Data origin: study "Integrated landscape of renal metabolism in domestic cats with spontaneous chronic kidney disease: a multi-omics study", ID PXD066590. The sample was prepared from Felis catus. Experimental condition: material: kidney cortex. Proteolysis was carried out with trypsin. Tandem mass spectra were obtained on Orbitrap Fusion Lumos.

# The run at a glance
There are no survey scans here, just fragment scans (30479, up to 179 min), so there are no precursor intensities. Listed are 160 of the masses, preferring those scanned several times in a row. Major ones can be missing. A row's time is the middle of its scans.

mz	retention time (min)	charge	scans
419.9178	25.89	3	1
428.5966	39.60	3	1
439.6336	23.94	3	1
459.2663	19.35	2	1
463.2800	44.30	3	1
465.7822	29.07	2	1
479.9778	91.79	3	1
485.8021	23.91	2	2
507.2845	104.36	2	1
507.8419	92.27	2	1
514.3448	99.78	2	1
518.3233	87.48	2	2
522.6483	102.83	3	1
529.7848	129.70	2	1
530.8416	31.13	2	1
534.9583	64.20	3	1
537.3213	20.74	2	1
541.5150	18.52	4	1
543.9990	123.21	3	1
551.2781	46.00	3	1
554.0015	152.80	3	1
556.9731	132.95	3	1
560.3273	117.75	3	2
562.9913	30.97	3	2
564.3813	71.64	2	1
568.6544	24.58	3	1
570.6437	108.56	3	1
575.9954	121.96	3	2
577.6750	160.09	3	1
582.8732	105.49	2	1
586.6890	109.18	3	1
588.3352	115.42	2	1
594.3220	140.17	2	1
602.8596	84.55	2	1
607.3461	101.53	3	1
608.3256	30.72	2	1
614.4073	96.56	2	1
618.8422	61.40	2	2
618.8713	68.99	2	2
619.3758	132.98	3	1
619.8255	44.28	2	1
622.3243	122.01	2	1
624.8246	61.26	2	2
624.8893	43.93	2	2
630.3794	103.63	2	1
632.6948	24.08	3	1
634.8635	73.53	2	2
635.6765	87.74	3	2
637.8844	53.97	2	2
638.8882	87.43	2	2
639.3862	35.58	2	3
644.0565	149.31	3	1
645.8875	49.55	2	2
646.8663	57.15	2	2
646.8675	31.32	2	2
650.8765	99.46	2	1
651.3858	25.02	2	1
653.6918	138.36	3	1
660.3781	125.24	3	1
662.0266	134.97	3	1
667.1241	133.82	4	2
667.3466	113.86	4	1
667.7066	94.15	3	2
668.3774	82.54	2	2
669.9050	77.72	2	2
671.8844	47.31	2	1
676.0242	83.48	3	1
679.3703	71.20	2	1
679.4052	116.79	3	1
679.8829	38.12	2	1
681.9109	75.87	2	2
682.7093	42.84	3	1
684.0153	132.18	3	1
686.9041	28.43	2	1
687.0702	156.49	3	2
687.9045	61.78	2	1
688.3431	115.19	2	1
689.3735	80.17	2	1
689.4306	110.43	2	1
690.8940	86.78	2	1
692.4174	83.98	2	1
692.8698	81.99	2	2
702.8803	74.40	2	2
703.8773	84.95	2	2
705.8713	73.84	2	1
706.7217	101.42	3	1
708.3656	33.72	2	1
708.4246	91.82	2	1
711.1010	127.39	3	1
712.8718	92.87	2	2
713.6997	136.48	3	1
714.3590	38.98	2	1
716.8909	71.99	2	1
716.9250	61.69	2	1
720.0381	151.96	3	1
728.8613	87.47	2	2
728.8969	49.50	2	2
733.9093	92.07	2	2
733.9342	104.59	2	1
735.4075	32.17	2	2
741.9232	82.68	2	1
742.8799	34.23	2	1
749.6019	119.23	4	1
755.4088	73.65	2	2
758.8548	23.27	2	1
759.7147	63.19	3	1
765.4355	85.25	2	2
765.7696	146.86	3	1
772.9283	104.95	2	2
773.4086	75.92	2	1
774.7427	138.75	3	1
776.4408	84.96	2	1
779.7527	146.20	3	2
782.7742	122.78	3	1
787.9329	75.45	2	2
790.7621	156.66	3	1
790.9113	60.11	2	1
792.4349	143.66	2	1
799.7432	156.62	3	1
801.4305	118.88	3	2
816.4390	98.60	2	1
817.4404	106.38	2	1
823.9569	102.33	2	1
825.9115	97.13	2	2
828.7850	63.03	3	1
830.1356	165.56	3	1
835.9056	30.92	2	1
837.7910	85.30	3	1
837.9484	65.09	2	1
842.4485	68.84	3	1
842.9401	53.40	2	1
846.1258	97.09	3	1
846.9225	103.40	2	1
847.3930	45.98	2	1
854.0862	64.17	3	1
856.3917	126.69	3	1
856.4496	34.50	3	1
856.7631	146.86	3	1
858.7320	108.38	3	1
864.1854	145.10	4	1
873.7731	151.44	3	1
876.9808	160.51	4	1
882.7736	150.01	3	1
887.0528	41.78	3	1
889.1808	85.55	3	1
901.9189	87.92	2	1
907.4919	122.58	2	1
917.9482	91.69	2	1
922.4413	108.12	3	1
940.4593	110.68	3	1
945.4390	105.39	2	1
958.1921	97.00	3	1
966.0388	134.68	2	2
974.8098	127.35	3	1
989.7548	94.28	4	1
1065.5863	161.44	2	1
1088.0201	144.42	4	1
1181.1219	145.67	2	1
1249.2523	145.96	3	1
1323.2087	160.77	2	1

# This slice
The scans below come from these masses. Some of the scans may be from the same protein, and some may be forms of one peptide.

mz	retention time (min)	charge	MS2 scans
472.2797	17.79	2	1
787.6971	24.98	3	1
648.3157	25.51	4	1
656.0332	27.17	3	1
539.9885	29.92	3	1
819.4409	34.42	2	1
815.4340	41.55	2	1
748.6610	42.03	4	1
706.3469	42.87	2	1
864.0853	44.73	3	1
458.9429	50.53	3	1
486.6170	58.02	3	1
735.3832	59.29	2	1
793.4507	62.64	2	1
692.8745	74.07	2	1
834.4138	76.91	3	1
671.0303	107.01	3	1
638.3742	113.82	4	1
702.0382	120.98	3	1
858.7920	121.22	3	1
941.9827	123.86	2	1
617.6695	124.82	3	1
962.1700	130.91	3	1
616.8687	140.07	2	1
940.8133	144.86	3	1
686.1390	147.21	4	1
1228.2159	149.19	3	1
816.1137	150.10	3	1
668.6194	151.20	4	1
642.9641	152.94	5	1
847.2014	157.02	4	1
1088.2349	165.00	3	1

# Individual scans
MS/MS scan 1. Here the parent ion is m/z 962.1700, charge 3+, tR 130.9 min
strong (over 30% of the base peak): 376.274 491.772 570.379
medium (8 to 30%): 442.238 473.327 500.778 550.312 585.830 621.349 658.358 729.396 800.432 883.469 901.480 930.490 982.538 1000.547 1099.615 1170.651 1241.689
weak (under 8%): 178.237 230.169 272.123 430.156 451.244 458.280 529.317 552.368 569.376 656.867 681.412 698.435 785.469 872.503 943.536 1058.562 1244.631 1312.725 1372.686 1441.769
Call: [TMT6plex]-EVAEAATVVAAAEAGAGEDASSQPPK[TMT6plex]
Match probability: 0.99
Close rivals: none
Peak annotations: y1 +K[TMT6plex] at 376.27, y2 +P at 473.33, y3 +P at 570.38, y4 +Q at 698.44, y5 +S at 785.47, y6 +S at 872.50, y7 +A at 943.54, y8 +D at 1058.56, y10 +GE at 1244.63, y12 +GA at 1372.69, b2 +[TMT6plex]-EV at 458.28, b3 +A at 529.32, b4 +E at 658.36, b5 +A at 729.40, b6 +A at 800.43, b7 +T at 901.48, b8 +V at 1000.55, b9 +V at 1099.62, b10 +A at 1170.65, b11 +A at 1241.69, b12 +A at 1312.73, b13 +E at 1441.77, y3-18 at 552.37, y4-17 at 681.41, b7-18 at 883.47, b8-18 at 982.54, internal AEA at 272.12, cleaved tag at 230.17

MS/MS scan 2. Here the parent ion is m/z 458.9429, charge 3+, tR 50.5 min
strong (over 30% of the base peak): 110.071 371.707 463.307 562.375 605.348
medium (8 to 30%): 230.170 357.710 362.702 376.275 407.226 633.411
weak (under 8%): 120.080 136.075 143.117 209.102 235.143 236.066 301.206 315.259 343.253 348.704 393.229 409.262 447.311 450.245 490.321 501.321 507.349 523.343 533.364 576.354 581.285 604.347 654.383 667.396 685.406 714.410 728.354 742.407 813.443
Call: [TMT6plex]-LFDHAVSK[TMT6plex]
Match probability: 0.99
Close rivals: none
Peak annotations: y1 +K[TMT6plex] at 376.28, y2 +S at 463.31, y3 +V at 562.38, y4 +A at 633.41, b1 +[TMT6plex]-L at 343.25, b2 +F at 490.32, b3 +D at 605.35, b4 +H at 742.41, b4(2+) at 371.71, b5 +A at 813.44, b5(2+) at 407.23, b4-18(2+) at 362.70, a1 at 315.26, a4 at 714.41, internal HA at 209.10, imm. H at 110.07, imm. F at 120.08, cleaved tag at 230.17

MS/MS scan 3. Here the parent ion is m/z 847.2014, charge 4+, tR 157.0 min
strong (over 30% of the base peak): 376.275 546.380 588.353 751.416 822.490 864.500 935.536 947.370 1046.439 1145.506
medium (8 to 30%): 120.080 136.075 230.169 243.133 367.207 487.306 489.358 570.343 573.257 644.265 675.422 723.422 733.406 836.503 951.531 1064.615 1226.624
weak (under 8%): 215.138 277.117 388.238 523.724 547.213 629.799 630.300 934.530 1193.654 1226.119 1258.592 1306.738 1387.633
Call: [TMT6plex]-GTVTYIAPPGNYDTSDVVLELEFEGIK[TMT6plex]
Match probability: 0.99
Close rivals: none
Peak annotations: y1 +K[TMT6plex] at 376.28, y2 +I at 489.36, y3 +G at 546.38, y4 +E at 675.42, y5 +F at 822.49, y6 +E at 951.53, y7 +L at 1064.62, y8 +E at 1193.65, y9 +L at 1306.74, y20(2+) at 1226.12, b2 +[TMT6plex]-GT at 388.24, b3 +V at 487.31, b4 +T at 588.35, b5 +Y at 751.42, b6 +I at 864.50, b7 +A at 935.54, b4-18 at 570.34, b5-18 at 733.41, a5 at 723.42, a6 at 836.50, internal LE-28 at 215.14, internal LE at 243.13, internal EF at 277.12, internal PGNYD at 547.21, internal PPGNYD at 644.27, imm. F at 120.08, imm. Y at 136.08, cleaved tag at 230.17

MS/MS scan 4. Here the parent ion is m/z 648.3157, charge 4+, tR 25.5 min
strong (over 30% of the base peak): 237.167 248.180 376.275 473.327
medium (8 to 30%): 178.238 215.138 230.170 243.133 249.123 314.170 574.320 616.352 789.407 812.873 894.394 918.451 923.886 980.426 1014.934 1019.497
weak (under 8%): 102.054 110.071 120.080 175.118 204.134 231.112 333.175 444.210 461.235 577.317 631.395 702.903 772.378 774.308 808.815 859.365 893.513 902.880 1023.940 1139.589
Call: [TMT6plex]-LEAVSHASDMHC[Carbamidomethyl]GYGDSAPK[TMT6plex]
Match probability: 0.90
Close rivals: none
Peak annotations: y1 +K[TMT6plex] at 376.28, y2 +P at 473.33, y2(2+) at 237.17, y4 +SA at 631.40, b9 at 1139.59, b13(2+) at 812.87, b16(2+) +YGD at 980.43, b17(2+) +S at 1023.94, b17-18(2+) at 1014.93, imm. E at 102.05, imm. H at 110.07, cleaved tag at 230.17

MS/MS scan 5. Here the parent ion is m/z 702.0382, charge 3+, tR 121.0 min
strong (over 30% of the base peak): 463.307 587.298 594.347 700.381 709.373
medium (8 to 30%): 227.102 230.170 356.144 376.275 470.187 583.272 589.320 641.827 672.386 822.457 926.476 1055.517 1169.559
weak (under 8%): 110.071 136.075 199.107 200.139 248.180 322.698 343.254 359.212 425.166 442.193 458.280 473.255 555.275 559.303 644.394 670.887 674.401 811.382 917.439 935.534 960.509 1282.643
Call: [TMT6plex]-ENNIPEENLIDMSK[TMT6plex]
Match probability: 0.99
Close rivals: none
Peak annotations: y1 +K[TMT6plex] at 376.28, y2 +S at 463.31, y3 +M at 594.35, y4 +D at 709.37, y5 +I at 822.46, y6 +L at 935.53, b1 +[TMT6plex]-E at 359.21, b2 +N at 473.26, b3 +N at 587.30, b4 +I at 700.38, b6 +PE at 926.48, b7 +E at 1055.52, b8 +N at 1169.56, b9 +L at 1282.64, a3 at 559.30, a4 at 672.39, internal PE-28 at 199.11, internal PE at 227.10, internal PEE at 356.14, internal PEEN at 470.19, internal PEENL at 583.27, cleaved tag at 230.17

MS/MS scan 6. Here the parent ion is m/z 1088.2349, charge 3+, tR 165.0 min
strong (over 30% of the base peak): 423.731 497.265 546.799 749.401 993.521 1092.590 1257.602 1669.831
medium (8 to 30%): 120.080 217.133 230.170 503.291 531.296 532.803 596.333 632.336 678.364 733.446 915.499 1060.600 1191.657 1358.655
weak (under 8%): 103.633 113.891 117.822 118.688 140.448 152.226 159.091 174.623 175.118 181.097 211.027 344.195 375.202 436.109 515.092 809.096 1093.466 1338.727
Call: [TMT6plex]-TAEFAPFVVFIAAPTITPGLNEDESLQR
Match probability: 0.90
Close rivals: none
Peak annotations: y1 +R at 175.12, y4 +SLQ at 503.29, y5 +E at 632.34, y11 at 1257.60, y12 +T at 1358.66, y15 +PTI at 1669.83, b3 +[TMT6plex]-TAE at 531.30, b4 +F at 678.36, b5 +A at 749.40, b7 +PF at 993.52, b8 +V at 1092.59, b9 +V at 1191.66, b10 +F at 1338.73, internal PFV at 344.20, imm. F at 120.08, cleaved tag at 230.17

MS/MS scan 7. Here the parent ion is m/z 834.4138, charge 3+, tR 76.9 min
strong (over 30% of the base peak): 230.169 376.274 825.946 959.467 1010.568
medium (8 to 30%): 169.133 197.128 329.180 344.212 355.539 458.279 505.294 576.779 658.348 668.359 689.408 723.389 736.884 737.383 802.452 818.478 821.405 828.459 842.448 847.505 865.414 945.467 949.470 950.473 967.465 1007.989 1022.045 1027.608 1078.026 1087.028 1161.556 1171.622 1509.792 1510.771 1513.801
Call: [TMT6plex]-QFYPSDQGAPRPGTGEPASPVN
Match probability: 0.90
Close rivals: none
Peak annotations: y3 +PVN at 329.18, b2 +[TMT6plex]-QF at 505.29, b3 +Y at 668.36, b6 +PSD at 967.47, b16(2+) at 959.47, b17(2+) +P at 1007.99, b19(2+) +AS at 1087.03, b6-18 at 949.47, b16-18(2+) at 950.47, b19-18(2+) at 1078.03, cleaved tag at 230.17

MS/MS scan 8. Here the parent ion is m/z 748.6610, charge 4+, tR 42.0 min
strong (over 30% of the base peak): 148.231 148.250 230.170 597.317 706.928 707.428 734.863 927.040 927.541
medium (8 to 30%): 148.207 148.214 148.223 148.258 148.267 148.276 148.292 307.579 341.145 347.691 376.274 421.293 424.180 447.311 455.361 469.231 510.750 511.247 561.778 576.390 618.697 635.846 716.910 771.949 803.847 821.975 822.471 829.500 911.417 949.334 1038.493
Call: [TMT6plex]-HTEPNETTPLTEPEK[TMT6plex]GPVEAK[TMT6plex]
Match probability: 0.99
Close rivals: none
Peak annotations: y1 +K[TMT6plex] at 376.27, y2 +A at 447.31, y6 at 829.50, y9(2+) +PEK[TMT6plex] at 706.93, y11(2+) +TE at 821.98, y13(2+) +PL at 927.04, b3 +[TMT6plex]-HTE at 597.32, b4(2+) +P at 347.69, b6(2+) +NE at 469.23, b7 +T at 1038.49, b7-18(2+) at 510.75, internal EPN at 341.15, cleaved tag at 230.17, b7-18(2+) M+1 at 511.25, y9(2+) M+1 at 707.43, y11(2+) M+1 at 822.47, y13(2+) M+1 at 927.54

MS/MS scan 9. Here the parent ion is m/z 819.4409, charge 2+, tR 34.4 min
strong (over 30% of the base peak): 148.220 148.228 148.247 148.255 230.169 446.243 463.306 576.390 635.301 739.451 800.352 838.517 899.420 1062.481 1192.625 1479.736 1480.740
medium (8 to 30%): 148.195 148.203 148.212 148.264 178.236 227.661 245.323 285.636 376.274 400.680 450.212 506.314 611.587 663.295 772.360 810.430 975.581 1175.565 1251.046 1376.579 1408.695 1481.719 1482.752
Call: [TMT6plex]-TDGC[Carbamidomethyl]HVYLSK[TMT6plex]
Match probability: 0.99
Close rivals: none
Peak annotations: y1 +K[TMT6plex] at 376.27, y2 +S at 463.31, y3 +L at 576.39, y4 +Y at 739.45, y5 +V at 838.52, y6 +H at 975.58, y8 +GC[Carbamidomethyl] at 1192.63, b2 +[TMT6plex]-TD at 446.24, b4 +GC[Carbamidomethyl] at 663.30, b5 +H at 800.35, b5(2+) at 400.68, b6 +V at 899.42, b6(2+) at 450.21, b7 +Y at 1062.48, b8 +L at 1175.57, a4 at 635.30, a5 at 772.36, p-18(2+) at 810.43, cleaved tag at 230.17

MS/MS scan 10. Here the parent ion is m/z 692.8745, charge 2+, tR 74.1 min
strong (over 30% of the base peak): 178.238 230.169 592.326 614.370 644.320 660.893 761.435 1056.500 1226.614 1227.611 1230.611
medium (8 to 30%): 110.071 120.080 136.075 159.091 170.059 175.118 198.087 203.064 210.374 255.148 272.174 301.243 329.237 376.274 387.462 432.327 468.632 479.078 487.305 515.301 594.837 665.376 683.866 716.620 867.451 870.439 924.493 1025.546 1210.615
Call: [TMT6plex]-VGEVFYTANR
Match probability: 0.99
Close rivals: none
Peak annotations: y1 +R at 175.12, y7 at 870.44, y9 +GE at 1056.50, b1 +[TMT6plex]-V at 329.24, b3 +GE at 515.30, b4 +V at 614.37, b5 +F at 761.44, b6 +Y at 924.49, b7 +T at 1025.55, b9 +AN at 1210.62, a1 at 301.24, a3 at 487.31, p-18(2+) at 683.87, imm. F at 120.08, imm. Y at 136.08, cleaved tag at 230.17

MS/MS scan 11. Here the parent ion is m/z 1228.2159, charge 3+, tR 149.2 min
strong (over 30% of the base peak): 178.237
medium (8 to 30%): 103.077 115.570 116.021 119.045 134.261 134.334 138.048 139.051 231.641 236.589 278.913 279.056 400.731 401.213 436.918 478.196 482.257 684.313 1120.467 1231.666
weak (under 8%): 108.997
Call: [TMT6plex]-HDDSSDSFC[Carbamidomethyl]EADDIQSPDAEYVDLLLNPER via the M+1 peak
Match probability: 0.60
Close rivals: other (0.40)
Peak annotations: y3 +PER at 401.21, y10 at 1231.67, b2 +[TMT6plex]-HD at 482.26, b4 +DS at 684.31, b8 at 1120.47, b7-18(2+) at 478.20

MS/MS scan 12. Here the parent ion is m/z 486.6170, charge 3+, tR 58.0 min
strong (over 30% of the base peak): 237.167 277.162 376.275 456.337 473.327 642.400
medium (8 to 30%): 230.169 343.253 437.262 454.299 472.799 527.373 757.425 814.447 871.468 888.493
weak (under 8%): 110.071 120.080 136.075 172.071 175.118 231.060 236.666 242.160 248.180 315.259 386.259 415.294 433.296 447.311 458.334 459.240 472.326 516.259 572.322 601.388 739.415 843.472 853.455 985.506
Call: [TMT6plex]-LLADDGGNPK[TMT6plex]
Match probability: 0.99
Close rivals: none
Peak annotations: y1 +K[TMT6plex] at 376.28, y2 +P at 473.33, y2(2+) at 237.17, b1 +[TMT6plex]-L at 343.25, b2 +L at 456.34, b3 +A at 527.37, b4 +D at 642.40, b5 +D at 757.43, b6 +G at 814.45, b7 +G at 871.47, b8 +N at 985.51, b5-18 at 739.42, b7-18 at 853.46, a1 at 315.26, a7 at 843.47, internal GN at 172.07, internal DD at 231.06, cleaved tag at 230.17

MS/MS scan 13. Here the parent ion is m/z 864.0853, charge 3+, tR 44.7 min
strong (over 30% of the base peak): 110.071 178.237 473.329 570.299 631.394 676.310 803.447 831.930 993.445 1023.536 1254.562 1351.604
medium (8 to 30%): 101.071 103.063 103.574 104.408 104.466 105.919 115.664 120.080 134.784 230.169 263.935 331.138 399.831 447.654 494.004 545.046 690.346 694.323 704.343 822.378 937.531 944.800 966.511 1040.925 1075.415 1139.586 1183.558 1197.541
Same neutral mass as scan 4, at another charge, but 19 min later. Shared peaks include that scan's b9, y2 and y4.
Call: [TMT6plex]-LEAVSHASDMHC[Carbamidomethyl]GYGDSAPK[TMT6plex]
Match probability: 0.90
Close rivals: none
Peak annotations: y2 +PK[TMT6plex] at 473.33, y4 +SA at 631.39, y6 +GD at 803.45, y7 +Y at 966.51, y8 +G at 1023.54, y9 +C[Carbamidomethyl] at 1183.56, b7 at 937.53, b9 +SD at 1139.59, b9(2+) at 570.30, b11(2+) +MH at 704.34, imm. H at 110.07, cleaved tag at 230.17

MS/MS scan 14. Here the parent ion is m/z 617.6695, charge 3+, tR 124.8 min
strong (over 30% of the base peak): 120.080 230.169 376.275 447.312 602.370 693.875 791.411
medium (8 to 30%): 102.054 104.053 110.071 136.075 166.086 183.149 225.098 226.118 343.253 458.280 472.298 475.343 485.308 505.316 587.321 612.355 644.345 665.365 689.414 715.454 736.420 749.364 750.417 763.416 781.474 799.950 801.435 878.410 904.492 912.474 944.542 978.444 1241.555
Call: [TMT6plex]-DIEGFLEENQAK[TMT6plex]
Match probability: 0.98
Close rivals: none
Peak annotations: y1 +K[TMT6plex] at 376.28, y2 +A at 447.31, y4 +NQ at 689.41, b2 +[TMT6plex]-DI at 458.28, b3 +E at 587.32, b4 +G at 644.35, b5 +F at 791.41, b6 +L at 904.49, y5-17 at 801.44, a5 at 763.42, imm. E at 102.05, imm. F at 120.08, cleaved tag at 230.17

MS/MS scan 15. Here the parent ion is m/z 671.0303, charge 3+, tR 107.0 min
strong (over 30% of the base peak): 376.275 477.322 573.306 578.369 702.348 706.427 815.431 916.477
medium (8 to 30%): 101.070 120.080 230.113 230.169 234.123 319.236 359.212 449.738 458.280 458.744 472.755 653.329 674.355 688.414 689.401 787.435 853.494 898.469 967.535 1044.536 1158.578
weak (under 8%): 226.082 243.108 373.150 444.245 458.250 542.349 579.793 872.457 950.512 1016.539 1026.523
Call: [TMT6plex]-EVDELTQNFQTTK[TMT6plex]
Match probability: 0.99
Close rivals: none
Peak annotations: y1 +K[TMT6plex] at 376.28, y2 +T at 477.32, y3 +T at 578.37, y4 +Q at 706.43, y5 +F at 853.49, y6 +N at 967.54, b1 +[TMT6plex]-E at 359.21, b2 +V at 458.28, b3 +D at 573.31, b4 +E at 702.35, b5 +L at 815.43, b6 +T at 916.48, b7 +Q at 1044.54, b8 +N at 1158.58, y4-18 at 688.41, y4-17 at 689.40, y6-17 at 950.51, b6-18 at 898.47, b7-18 at 1026.52, a4 at 674.36, a5 at 787.44, a7 at 1016.54, internal TQ at 230.11, internal QN at 243.11, imm. Q at 101.07, imm. F at 120.08, cleaved tag at 230.17

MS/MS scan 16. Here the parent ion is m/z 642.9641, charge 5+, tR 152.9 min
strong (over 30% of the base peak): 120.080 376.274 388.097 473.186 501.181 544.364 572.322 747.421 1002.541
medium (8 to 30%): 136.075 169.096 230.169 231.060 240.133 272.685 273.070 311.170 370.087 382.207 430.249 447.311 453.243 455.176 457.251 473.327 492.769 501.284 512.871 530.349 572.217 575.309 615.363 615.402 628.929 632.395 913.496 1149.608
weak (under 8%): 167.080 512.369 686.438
Call: [TMT6plex]-AFLADPSAFVAAAPVAAATTAAPAAAAAPAK[TMT6plex]
Match probability: 0.90
Close rivals: none
Peak annotations: y1 +K[TMT6plex] at 376.27, y2 +A at 447.31, y3 +P at 544.36, y3(2+) at 272.69, y4 +A at 615.40, y5 +A at 686.44, b4 at 632.40, b5 +D at 747.42, b8 +PSA at 1002.54, b9 +F at 1149.61, b7-18 at 913.50, internal AAP at 240.13, internal AAAP at 311.17, internal PAAAA at 382.21, internal PAAAAA at 453.24, imm. F at 120.08, cleaved tag at 230.17

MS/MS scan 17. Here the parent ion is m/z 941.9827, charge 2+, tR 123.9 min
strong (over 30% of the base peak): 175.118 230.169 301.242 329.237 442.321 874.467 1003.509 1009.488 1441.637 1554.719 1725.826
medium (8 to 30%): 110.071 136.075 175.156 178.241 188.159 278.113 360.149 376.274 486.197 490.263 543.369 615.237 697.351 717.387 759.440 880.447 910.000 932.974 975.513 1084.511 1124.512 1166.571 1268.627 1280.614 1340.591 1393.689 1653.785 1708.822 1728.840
Call: [TMT6plex]-VLTSEDEYNLLSDR
Match probability: 0.99
Close rivals: none
Peak annotations: y1 +R at 175.12, y4 +LSD at 490.26, y6 +NL at 717.39, y7 +Y at 880.45, y8 +E at 1009.49, y9 +D at 1124.51, y11 +SE at 1340.59, y12 +T at 1441.64, y13 +L at 1554.72, b1 +[TMT6plex]-V at 329.24, b2 +L at 442.32, b3 +T at 543.37, b5 +SE at 759.44, b6 +D at 874.47, b7 +E at 1003.51, b8 +Y at 1166.57, b9 +N at 1280.61, b10 +L at 1393.69, y3-17 at 360.15, a1 at 301.24, a7 at 975.51, p-18(2+) at 932.97, internal YN at 278.11, imm. Y at 136.08, cleaved tag at 230.17

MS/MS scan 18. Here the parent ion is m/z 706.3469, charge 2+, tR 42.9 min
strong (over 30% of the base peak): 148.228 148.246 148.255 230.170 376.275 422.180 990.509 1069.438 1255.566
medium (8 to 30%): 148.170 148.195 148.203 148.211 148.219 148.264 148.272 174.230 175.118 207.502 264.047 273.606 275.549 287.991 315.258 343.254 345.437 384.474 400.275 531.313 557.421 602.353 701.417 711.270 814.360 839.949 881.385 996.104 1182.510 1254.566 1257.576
Call: [TMT6plex]-LGMAVSSDSC[Carbamidomethyl]R
Match probability: 0.99
Close rivals: none
Peak annotations: y1 +R at 175.12, y3 +SC[Carbamidomethyl] at 422.18, y6 +SSD at 711.27, y10 at 1069.44, b1 +[TMT6plex]-L at 343.25, b2 +G at 400.28, b3 +M at 531.31, b4 +A at 602.35, b5 +V at 701.42, b8 +SSD at 990.51, a1 at 315.26, cleaved tag at 230.17

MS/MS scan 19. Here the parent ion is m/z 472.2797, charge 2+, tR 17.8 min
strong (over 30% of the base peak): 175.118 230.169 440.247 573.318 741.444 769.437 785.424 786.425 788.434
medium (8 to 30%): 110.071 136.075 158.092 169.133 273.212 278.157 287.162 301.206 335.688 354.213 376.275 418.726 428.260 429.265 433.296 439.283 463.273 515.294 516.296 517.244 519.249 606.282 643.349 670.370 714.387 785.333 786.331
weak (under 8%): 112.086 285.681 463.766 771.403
Call: [TMT6plex]-AQSGPVR
Match probability: 0.99
Close rivals: none
Peak annotations: y1 +R at 175.12, y4 +GPV at 428.26, y5 +S at 515.29, y6 +Q at 643.35, b1 +[TMT6plex]-A at 301.21, b2 +Q at 429.27, b3 +S at 516.30, b4 +G at 573.32, b5 +P at 670.37, b6 +V at 769.44, y1-17 at 158.09, y3-17 at 354.21, a1 at 273.21, a6 at 741.44, p-18(2+) at 463.27, p-17(2+) at 463.77, imm. R-17 at 112.09, cleaved tag at 230.17

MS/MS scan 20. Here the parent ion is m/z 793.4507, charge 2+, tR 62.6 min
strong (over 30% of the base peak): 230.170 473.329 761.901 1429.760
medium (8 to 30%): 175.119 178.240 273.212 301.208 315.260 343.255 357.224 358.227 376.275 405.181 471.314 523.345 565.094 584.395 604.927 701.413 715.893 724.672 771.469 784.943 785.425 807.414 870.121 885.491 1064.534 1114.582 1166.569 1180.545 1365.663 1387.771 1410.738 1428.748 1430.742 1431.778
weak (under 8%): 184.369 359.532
Against scan 12, the neutral mass is about 128.06 Da heavier. The peaks in common include scan 12's y1 and y2. Shifted by that mass: that scan's b1 to 471.31 (b3 here), b2 to 584.40 (b4 here), b5 to 885.49 (b7 here).
Call: [TMT6plex]-AGLLADDGGNPK[TMT6plex]
Match probability: 0.99
Close rivals: none
Peak annotations: y1 +K[TMT6plex] at 376.28, y2 +P at 473.33, y5 +GGN at 701.41, b1 +[TMT6plex]-A at 301.21, b2 +G at 358.23, b3 +L at 471.31, b4 +L at 584.40, b7 +ADD at 885.49, a1 at 273.21, p-17(2+) at 784.94, cleaved tag at 230.17

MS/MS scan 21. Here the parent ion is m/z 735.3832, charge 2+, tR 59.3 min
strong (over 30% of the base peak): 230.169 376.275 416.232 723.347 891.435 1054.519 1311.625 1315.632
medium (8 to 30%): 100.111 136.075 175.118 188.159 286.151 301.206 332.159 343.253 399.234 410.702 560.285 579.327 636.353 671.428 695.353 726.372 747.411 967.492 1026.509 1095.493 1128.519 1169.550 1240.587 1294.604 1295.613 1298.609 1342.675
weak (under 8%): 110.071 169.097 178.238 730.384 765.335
Call: [TMT6plex]-ADSGYPAYLGAR
Match probability: 0.99
Close rivals: none
Peak annotations: y1 +R at 175.12, y5 at 579.33, y7 +PA at 747.41, y9 +GY at 967.49, y11 +DS at 1169.55, b1 +[TMT6plex]-A at 301.21, b2 +D at 416.23, b4 +SG at 560.29, b5 +Y at 723.35, b7 +PA at 891.44, y3-17 at 286.15, y4-17 at 399.23, y7-17 at 730.38, a5 at 695.35, p-18(2+) at 726.37, internal PA at 169.10, internal YPA at 332.16, imm. Y at 136.08, cleaved tag at 230.17

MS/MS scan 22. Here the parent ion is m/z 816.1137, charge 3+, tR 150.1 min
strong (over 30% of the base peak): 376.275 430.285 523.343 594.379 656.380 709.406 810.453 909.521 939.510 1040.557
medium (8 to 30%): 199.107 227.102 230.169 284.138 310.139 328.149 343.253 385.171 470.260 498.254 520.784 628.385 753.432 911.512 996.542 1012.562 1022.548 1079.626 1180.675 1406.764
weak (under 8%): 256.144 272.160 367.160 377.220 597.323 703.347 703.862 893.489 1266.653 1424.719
Call: [TMT6plex]-LSPEPWTPETGLVTDAFK[TMT6plex]
Match probability: 0.99
Close rivals: none
Peak annotations: y1 +K[TMT6plex] at 376.28, y2 +F at 523.34, y3 +A at 594.38, y4 +D at 709.41, y5 +T at 810.45, y6 +V at 909.52, y8 +GL at 1079.63, y9 +T at 1180.68, y11 +PE at 1406.76, b1 +[TMT6plex]-L at 343.25, b2 +S at 430.29, b4 +PE at 656.38, b5 +P at 753.43, b6 +W at 939.51, b7 +T at 1040.56, b9 +PE at 1266.65, b11 +TG at 1424.72, b7-18 at 1022.55, a4 at 628.39, a6 at 911.51, a7 at 1012.56, internal TP at 199.11, internal PE at 227.10, internal PW-28 at 256.14, internal TGL at 272.16, internal PW at 284.14, internal TPE-18 at 310.14, internal TPE at 328.15, internal PETG at 385.17, internal PETGL at 498.25, internal PETGLV at 597.32, cleaved tag at 230.17

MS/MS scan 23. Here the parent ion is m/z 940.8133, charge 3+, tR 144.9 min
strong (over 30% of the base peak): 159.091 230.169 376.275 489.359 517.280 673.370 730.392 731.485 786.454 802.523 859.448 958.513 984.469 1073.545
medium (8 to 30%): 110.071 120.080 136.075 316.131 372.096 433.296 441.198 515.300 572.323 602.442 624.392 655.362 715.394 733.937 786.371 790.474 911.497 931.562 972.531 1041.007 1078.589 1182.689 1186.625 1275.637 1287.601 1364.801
Call: [TMT6plex]-GVEGTWVDIC[Carbamidomethyl]NNPAM[Oxidation]EAEILK[TMT6plex]
Match probability: 0.99
Close rivals: none
Peak annotations: y1 +K[TMT6plex] at 376.28, y2 +L at 489.36, y3 +I at 602.44, y4 +E at 731.49, y5 +A at 802.52, y6 +E at 931.56, b3 +[TMT6plex]-GVE at 515.30, b4 +G at 572.32, b5 +T at 673.37, b6 +W at 859.45, b7 +V at 958.51, b8 +D at 1073.55, b9 +I at 1186.63, y9-64 at 1182.69, b5-18 at 655.36, internal PAM[Oxidation] at 316.13, imm. W at 159.09, cleaved tag at 230.17

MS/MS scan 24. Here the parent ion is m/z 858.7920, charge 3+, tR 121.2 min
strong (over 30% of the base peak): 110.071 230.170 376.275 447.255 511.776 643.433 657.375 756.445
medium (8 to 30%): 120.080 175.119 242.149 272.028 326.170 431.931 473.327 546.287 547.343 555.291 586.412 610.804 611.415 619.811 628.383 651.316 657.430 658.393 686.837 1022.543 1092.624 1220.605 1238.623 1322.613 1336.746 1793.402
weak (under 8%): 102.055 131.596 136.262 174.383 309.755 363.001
Call: [TMT6plex]-GAALDVHESEPFSFSQGPLK[TMT6plex]
Match probability: 0.99
Close rivals: none
Peak annotations: y1 +K[TMT6plex] at 376.28, y3 +PL at 586.41, y4 +G at 643.43, y8 at 1092.62, y10 +PF at 1336.75, b5 at 657.38, b6 +V at 756.45, b7(2+) +H at 447.26, b8 +E at 1022.54, b8(2+) at 511.78, b9(2+) +S at 555.29, b10 +E at 1238.62, b10(2+) at 619.81, b9-18(2+) at 546.29, b10-18 at 1220.61, b10-18(2+) at 610.80, imm. E at 102.06, imm. H at 110.07, imm. F at 120.08, cleaved tag at 230.17

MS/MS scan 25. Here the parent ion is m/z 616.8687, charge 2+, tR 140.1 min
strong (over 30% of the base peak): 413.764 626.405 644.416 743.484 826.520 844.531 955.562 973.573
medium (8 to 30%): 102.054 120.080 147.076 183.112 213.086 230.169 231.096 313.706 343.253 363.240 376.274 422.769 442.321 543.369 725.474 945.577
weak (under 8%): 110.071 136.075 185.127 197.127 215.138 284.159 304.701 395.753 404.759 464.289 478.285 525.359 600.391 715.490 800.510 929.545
Call: [TMT6plex]-LVTTVTEIAG
Match probability: 0.99
Close rivals: none
Peak annotations: y2 +AG at 147.08, b1 +[TMT6plex]-L at 343.25, b2 +V at 442.32, b3 +T at 543.37, b4 +T at 644.42, b5 +V at 743.48, b6 +T at 844.53, b7 +E at 973.57, b3-18 at 525.36, b4-18 at 626.41, b5-18 at 725.47, b6-18 at 826.52, b7-18 at 955.56, a5 at 715.49, a7 at 945.58, internal IA at 185.13, internal TE-18 at 213.09, internal TE at 231.10, imm. E at 102.05, cleaved tag at 230.17

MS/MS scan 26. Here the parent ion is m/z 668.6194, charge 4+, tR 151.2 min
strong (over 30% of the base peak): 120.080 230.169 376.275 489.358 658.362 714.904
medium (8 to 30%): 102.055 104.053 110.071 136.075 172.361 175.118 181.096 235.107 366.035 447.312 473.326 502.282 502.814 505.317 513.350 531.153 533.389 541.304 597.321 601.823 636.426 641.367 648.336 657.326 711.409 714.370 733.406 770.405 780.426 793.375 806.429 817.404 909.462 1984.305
Call: [TMT6plex]-VLHEEHVELLMEEFAFLK[TMT6plex]
Match probability: 0.90
Close rivals: none
Peak annotations: y1 +K[TMT6plex] at 376.28, y2 +L at 489.36, y3 +F at 636.43, b8(2+) at 601.82, b9(2+) +L at 658.36, b10(2+) +L at 714.90, b11(2+) +M at 780.43, b13(2+) +EE at 909.46, imm. E at 102.06, imm. M at 104.05, imm. H at 110.07, imm. F at 120.08, cleaved tag at 230.17

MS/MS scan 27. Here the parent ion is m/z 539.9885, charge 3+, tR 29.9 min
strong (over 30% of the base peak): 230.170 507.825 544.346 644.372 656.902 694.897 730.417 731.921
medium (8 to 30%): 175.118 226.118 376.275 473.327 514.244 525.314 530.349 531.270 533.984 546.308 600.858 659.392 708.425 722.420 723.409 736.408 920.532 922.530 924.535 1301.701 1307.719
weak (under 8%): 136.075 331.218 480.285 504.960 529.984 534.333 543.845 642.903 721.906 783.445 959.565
Call: [TMT6plex]-TSGALAK[TMT6plex]PQMR
Match probability: 0.99
Close rivals: none
Peak annotations: y1 +R at 175.12, y4 +PQM at 531.27, y6 +AK[TMT6plex] at 959.57, y6(2+) at 480.29, y9(2+) +GAL at 600.86, y10(2+) +S at 644.37, b1 +[TMT6plex]-T at 331.22, b4 +SGA at 546.31, b5 +L at 659.39, b7(2+) +AK[TMT6plex] at 544.35, b9(2+) +PQ at 656.90, b10(2+) +M at 722.42, y4-17 at 514.24, p-18(3+) at 533.98, internal PQ at 226.12, cleaved tag at 230.17

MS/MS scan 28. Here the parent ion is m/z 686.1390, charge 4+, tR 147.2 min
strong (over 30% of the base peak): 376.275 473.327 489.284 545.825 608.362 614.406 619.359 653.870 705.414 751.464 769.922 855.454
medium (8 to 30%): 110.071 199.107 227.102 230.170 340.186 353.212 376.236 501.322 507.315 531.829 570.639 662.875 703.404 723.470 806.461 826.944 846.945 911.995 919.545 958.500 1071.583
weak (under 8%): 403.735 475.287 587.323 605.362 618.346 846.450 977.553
Call: [TMT6plex]-GITLHPELFSVDNGLLTPTMK[TMT6plex]
Match probability: 0.99
Close rivals: none
Peak annotations: y1 +K[TMT6plex] at 376.28, y2 +M at 507.32, y3 +T at 608.36, y4 +P at 705.41, y4(2+) at 353.21, y5 +T at 806.46, y5(2+) at 403.74, y6 +L at 919.55, b3 +[TMT6plex]-GIT at 501.32, b4 +L at 614.41, b5 +H at 751.46, b5(2+) at 376.24, b7 +PE at 977.55, b7(2+) at 489.28, b8(2+) +L at 545.83, b9(2+) +F at 619.36, b10(2+) +S at 662.88, b12(2+) +VD at 769.92, b13(2+) +N at 826.94, b14(2+) +G at 855.45, b15(2+) +L at 912.00, b10-18(2+) at 653.87, b11-18(2+) at 703.40, b14-18(2+) at 846.45, b14-17(2+) at 846.95, a3 at 473.33, a5 at 723.47, internal TP at 199.11, internal PE at 227.10, internal PEL at 340.19, imm. H at 110.07, cleaved tag at 230.17

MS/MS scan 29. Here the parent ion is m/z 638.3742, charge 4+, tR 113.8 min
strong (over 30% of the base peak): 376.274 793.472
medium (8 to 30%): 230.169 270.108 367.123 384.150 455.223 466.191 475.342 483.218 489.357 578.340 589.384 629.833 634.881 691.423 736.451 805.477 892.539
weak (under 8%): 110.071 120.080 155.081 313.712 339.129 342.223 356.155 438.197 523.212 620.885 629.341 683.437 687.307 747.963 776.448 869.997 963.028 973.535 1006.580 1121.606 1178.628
Call: [TMT6plex]-DLK[TMT6plex]PENILLDEEGHIK[TMT6plex]
Match probability: 0.99
Close rivals: none
Peak annotations: y1 +K[TMT6plex] at 376.27, y2 +I at 489.36, y3(2+) +H at 313.71, y4 +G at 683.44, y4(2+) at 342.22, b6(2+) at 578.34, b7(2+) +I at 634.88, b8(2+) +L at 691.42, b9(2+) +L at 747.96, b10(2+) +D at 805.48, b11(2+) +E at 870.00, b13(2+) +EG at 963.03, imm. H at 110.07, cleaved tag at 230.17

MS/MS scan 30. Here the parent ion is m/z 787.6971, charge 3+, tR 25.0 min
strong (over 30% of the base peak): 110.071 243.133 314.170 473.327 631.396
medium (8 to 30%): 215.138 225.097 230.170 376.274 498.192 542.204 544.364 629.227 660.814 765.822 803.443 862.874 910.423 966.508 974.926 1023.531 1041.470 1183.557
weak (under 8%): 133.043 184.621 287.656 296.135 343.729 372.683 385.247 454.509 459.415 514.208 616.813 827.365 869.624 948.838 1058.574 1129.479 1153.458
Compared with scan 4, this peptide measures about 229.16 Da lighter. The peaks in common include scan 4's y1, y2 and y4. Moved by the same mass: that scan's b9 to 910.42.
Call: LEAVSHASDMHC[Carbamidomethyl]GYGDSAPK[TMT6plex]
Match probability: 0.99
Close rivals: none
Peak annotations: y1 +K[TMT6plex] at 376.27, y2 +P at 473.33, y3 +A at 544.36, y4 +S at 631.40, y6 +GD at 803.44, y7 +Y at 966.51, y8 +G at 1023.53, y9 +C[Carbamidomethyl] at 1183.56, y10(2+) +H at 660.81, y13(2+) +SDM at 827.37, y14(2+) +A at 862.87, y16(2+) +SH at 974.93, b2 +LE at 243.13, b3 +A at 314.17, b9 at 910.42, b10 +M at 1041.47, a2 at 215.14, internal SH at 225.10, internal SHA at 296.14, imm. H at 110.07, imm. C(cam) at 133.04, cleaved tag at 230.17

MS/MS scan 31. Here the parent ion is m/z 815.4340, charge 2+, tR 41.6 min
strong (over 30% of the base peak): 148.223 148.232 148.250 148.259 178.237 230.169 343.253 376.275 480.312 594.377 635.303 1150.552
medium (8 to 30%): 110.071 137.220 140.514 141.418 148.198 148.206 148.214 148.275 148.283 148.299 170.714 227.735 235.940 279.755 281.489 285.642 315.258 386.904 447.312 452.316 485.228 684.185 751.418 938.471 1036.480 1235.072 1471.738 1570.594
Call: [TMT6plex]-LHPDDNDFAK[TMT6plex]
Match probability: 0.99
Close rivals: none
Peak annotations: y1 +K[TMT6plex] at 376.28, y2 +A at 447.31, y3 +F at 594.38, y6 +DND at 938.47, y8 +PD at 1150.55, b1 +[TMT6plex]-L at 343.25, b2 +H at 480.31, b7 at 1036.48, y9-18(2+) at 635.30, a1 at 315.26, a2 at 452.32, imm. H at 110.07, cleaved tag at 230.17

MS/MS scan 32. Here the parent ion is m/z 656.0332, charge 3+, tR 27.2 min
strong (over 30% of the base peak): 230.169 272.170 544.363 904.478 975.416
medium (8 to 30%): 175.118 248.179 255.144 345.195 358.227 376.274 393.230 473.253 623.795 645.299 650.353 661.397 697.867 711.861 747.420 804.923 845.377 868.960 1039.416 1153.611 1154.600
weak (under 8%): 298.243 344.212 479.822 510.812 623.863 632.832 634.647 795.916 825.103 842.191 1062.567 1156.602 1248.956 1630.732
Call: [TMT6plex]-QDGDEAYGK[TMT6plex]PAK[TMT6plex]
Match probability: 0.99
Close rivals: none
Peak annotations: y1 +K[TMT6plex] at 376.27, y3 +PA at 544.36, y5(2+) +GK[TMT6plex] at 479.82, y8(2+) +EAY at 661.40, y10(2+) +GD at 747.42, y11(2+) +D at 804.92, b1 +[TMT6plex]-Q at 358.23, b2 +D at 473.25, b4 +GD at 645.30, b6 +EA at 845.38, b9(2+) +YGK[TMT6plex] at 711.86, b11(2+) +PA at 795.92, p-17(3+) at 650.35, cleaved tag at 230.17

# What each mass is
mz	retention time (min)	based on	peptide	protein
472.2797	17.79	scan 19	[TMT6plex]-AQSGPVR	CAP1
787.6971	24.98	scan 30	LEAVSHASDMHC[Carbamidomethyl]GYGDSAPK[TMT6plex]	CAP1
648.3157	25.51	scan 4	[TMT6plex]-LEAVSHASDMHC[Carbamidomethyl]GYGDSAPK[TMT6plex]	CAP1
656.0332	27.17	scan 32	[TMT6plex]-QDGDEAYGK[TMT6plex]PAK[TMT6plex]	SLC44A4
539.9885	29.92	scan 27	[TMT6plex]-TSGALAK[TMT6plex]PQMR	Cytochrome c oxidase subunit 6C (A0ABI7Y279)
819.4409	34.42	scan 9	[TMT6plex]-TDGC[Carbamidomethyl]HVYLSK[TMT6plex]	CAP1
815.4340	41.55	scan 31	[TMT6plex]-LHPDDNDFAK[TMT6plex]	Lipocalin/cytosolic fatty-acid binding domain-containing protein (A0ABI7VUI2)
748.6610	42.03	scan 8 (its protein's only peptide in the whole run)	[TMT6plex]-HTEPNETTPLTEPEK[TMT6plex]GPVEAK[TMT6plex]	NCAM1 (rests on one peptide)
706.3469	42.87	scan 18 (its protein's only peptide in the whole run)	[TMT6plex]-LGMAVSSDSC[Carbamidomethyl]R	COMMD6 (rests on one peptide)
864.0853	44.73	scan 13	[TMT6plex]-LEAVSHASDMHC[Carbamidomethyl]GYGDSAPK[TMT6plex]	CAP1
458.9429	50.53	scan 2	[TMT6plex]-LFDHAVSK[TMT6plex]	ACSL4
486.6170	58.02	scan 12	[TMT6plex]-LLADDGGNPK[TMT6plex]	FXYD domain-containing ion transport regulator (A0ABI8A4A6)
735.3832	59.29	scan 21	[TMT6plex]-ADSGYPAYLGAR	ATP6V1A
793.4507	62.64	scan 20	[TMT6plex]-AGLLADDGGNPK[TMT6plex]	FXYD domain-containing ion transport regulator (A0ABI8A4A6)
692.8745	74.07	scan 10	[TMT6plex]-VGEVFYTANR	SLC44A4
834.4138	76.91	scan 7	[TMT6plex]-QFYPSDQGAPRPGTGEPASPVN	ACSF3
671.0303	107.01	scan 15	[TMT6plex]-EVDELTQNFQTTK[TMT6plex]	NIBAN1
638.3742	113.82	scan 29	[TMT6plex]-DLK[TMT6plex]PENILLDEEGHIK[TMT6plex]	RPS6KA1
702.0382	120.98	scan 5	[TMT6plex]-ENNIPEENLIDMSK[TMT6plex]	Lipocalin/cytosolic fatty-acid binding domain-containing protein (A0ABI7VUI2)
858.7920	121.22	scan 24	[TMT6plex]-GAALDVHESEPFSFSQGPLK[TMT6plex]	CTBP1
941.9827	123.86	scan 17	[TMT6plex]-VLTSEDEYNLLSDR	NIBAN1
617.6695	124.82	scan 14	[TMT6plex]-DIEGFLEENQAK[TMT6plex]	MACF1
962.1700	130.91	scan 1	[TMT6plex]-EVAEAATVVAAAEAGAGEDASSQPPK[TMT6plex]	VAT1
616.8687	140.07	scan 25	[TMT6plex]-LVTTVTEIAG	CAP1
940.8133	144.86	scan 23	[TMT6plex]-GVEGTWVDIC[Carbamidomethyl]NNPAM[Oxidation]EAEILK[TMT6plex]	ACSL4
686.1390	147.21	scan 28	[TMT6plex]-GITLHPELFSVDNGLLTPTMK[TMT6plex]	ACSL1
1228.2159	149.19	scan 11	[TMT6plex]-HDDSSDSFC[Carbamidomethyl]EADDIQSPDAEYVDLLLNPER via the M+1 peak (uncertain)	ERO1A, if the peptide is right
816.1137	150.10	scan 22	[TMT6plex]-LSPEPWTPETGLVTDAFK[TMT6plex]	ACSL4
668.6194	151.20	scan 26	[TMT6plex]-VLHEEHVELLMEEFAFLK[TMT6plex]	Biliverdin reductase catalytic domain-containing protein (A0ABI7VQR8)
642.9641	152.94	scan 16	[TMT6plex]-AFLADPSAFVAAAPVAAATTAAPAAAAAPAK[TMT6plex]	RPLP0
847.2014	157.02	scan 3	[TMT6plex]-GTVTYIAPPGNYDTSDVVLELEFEGIK[TMT6plex]	ATP6V1A
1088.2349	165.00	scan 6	[TMT6plex]-TAEFAPFVVFIAAPTITPGLNEDESLQR	CASK

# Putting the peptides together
- Scans 2, 22 and 23: 3 peptides of long-chain-fatty-acid--CoA ligase (ACSL4, A0ABI7XE63). These scans cover residues 82-89, 631-651 and 673-690 of its 745 residues.
- Scans 3 and 21: 2 peptides of V-type proton ATPase catalytic subunit A (ATP6V1A, A0ABI7XGE4). These scans cover residues 175-201 and 371-382 of its 618 residues.
- Scans 4, 9, 13, 19, 25 and 30: 4 peptides of Adenylyl cyclase-associated protein (CAP1, A0ABI8AJ08). These scans cover residues 22-41, 292-298, 417-426 and 470-479 of its 479 residues.
- Scans 5 and 31: 2 peptides of Lipocalin/cytosolic fatty-acid binding domain-containing protein (LOC109496317, A0ABI7VUI2). These scans cover residues 157-166 and 173-186 of its 200 residues.
- Scans 10 and 32: 2 peptides of Choline transporter-like protein (SLC44A4, A0ABI7YI04). These scans cover residues 5-16 and 134-143 of its 708 residues.
- Scans 12 and 20: 2 peptides of FXYD domain-containing ion transport regulator (A0ABI8A4A6). These scans cover residues 145-156 of its 209 residues.
- Scans 15 and 17: 2 peptides of Niban 1/2/3 domain-containing protein (NIBAN1, A0ABI7WMA9). These scans cover residues 125-138 and 372-384 of its 930 residues.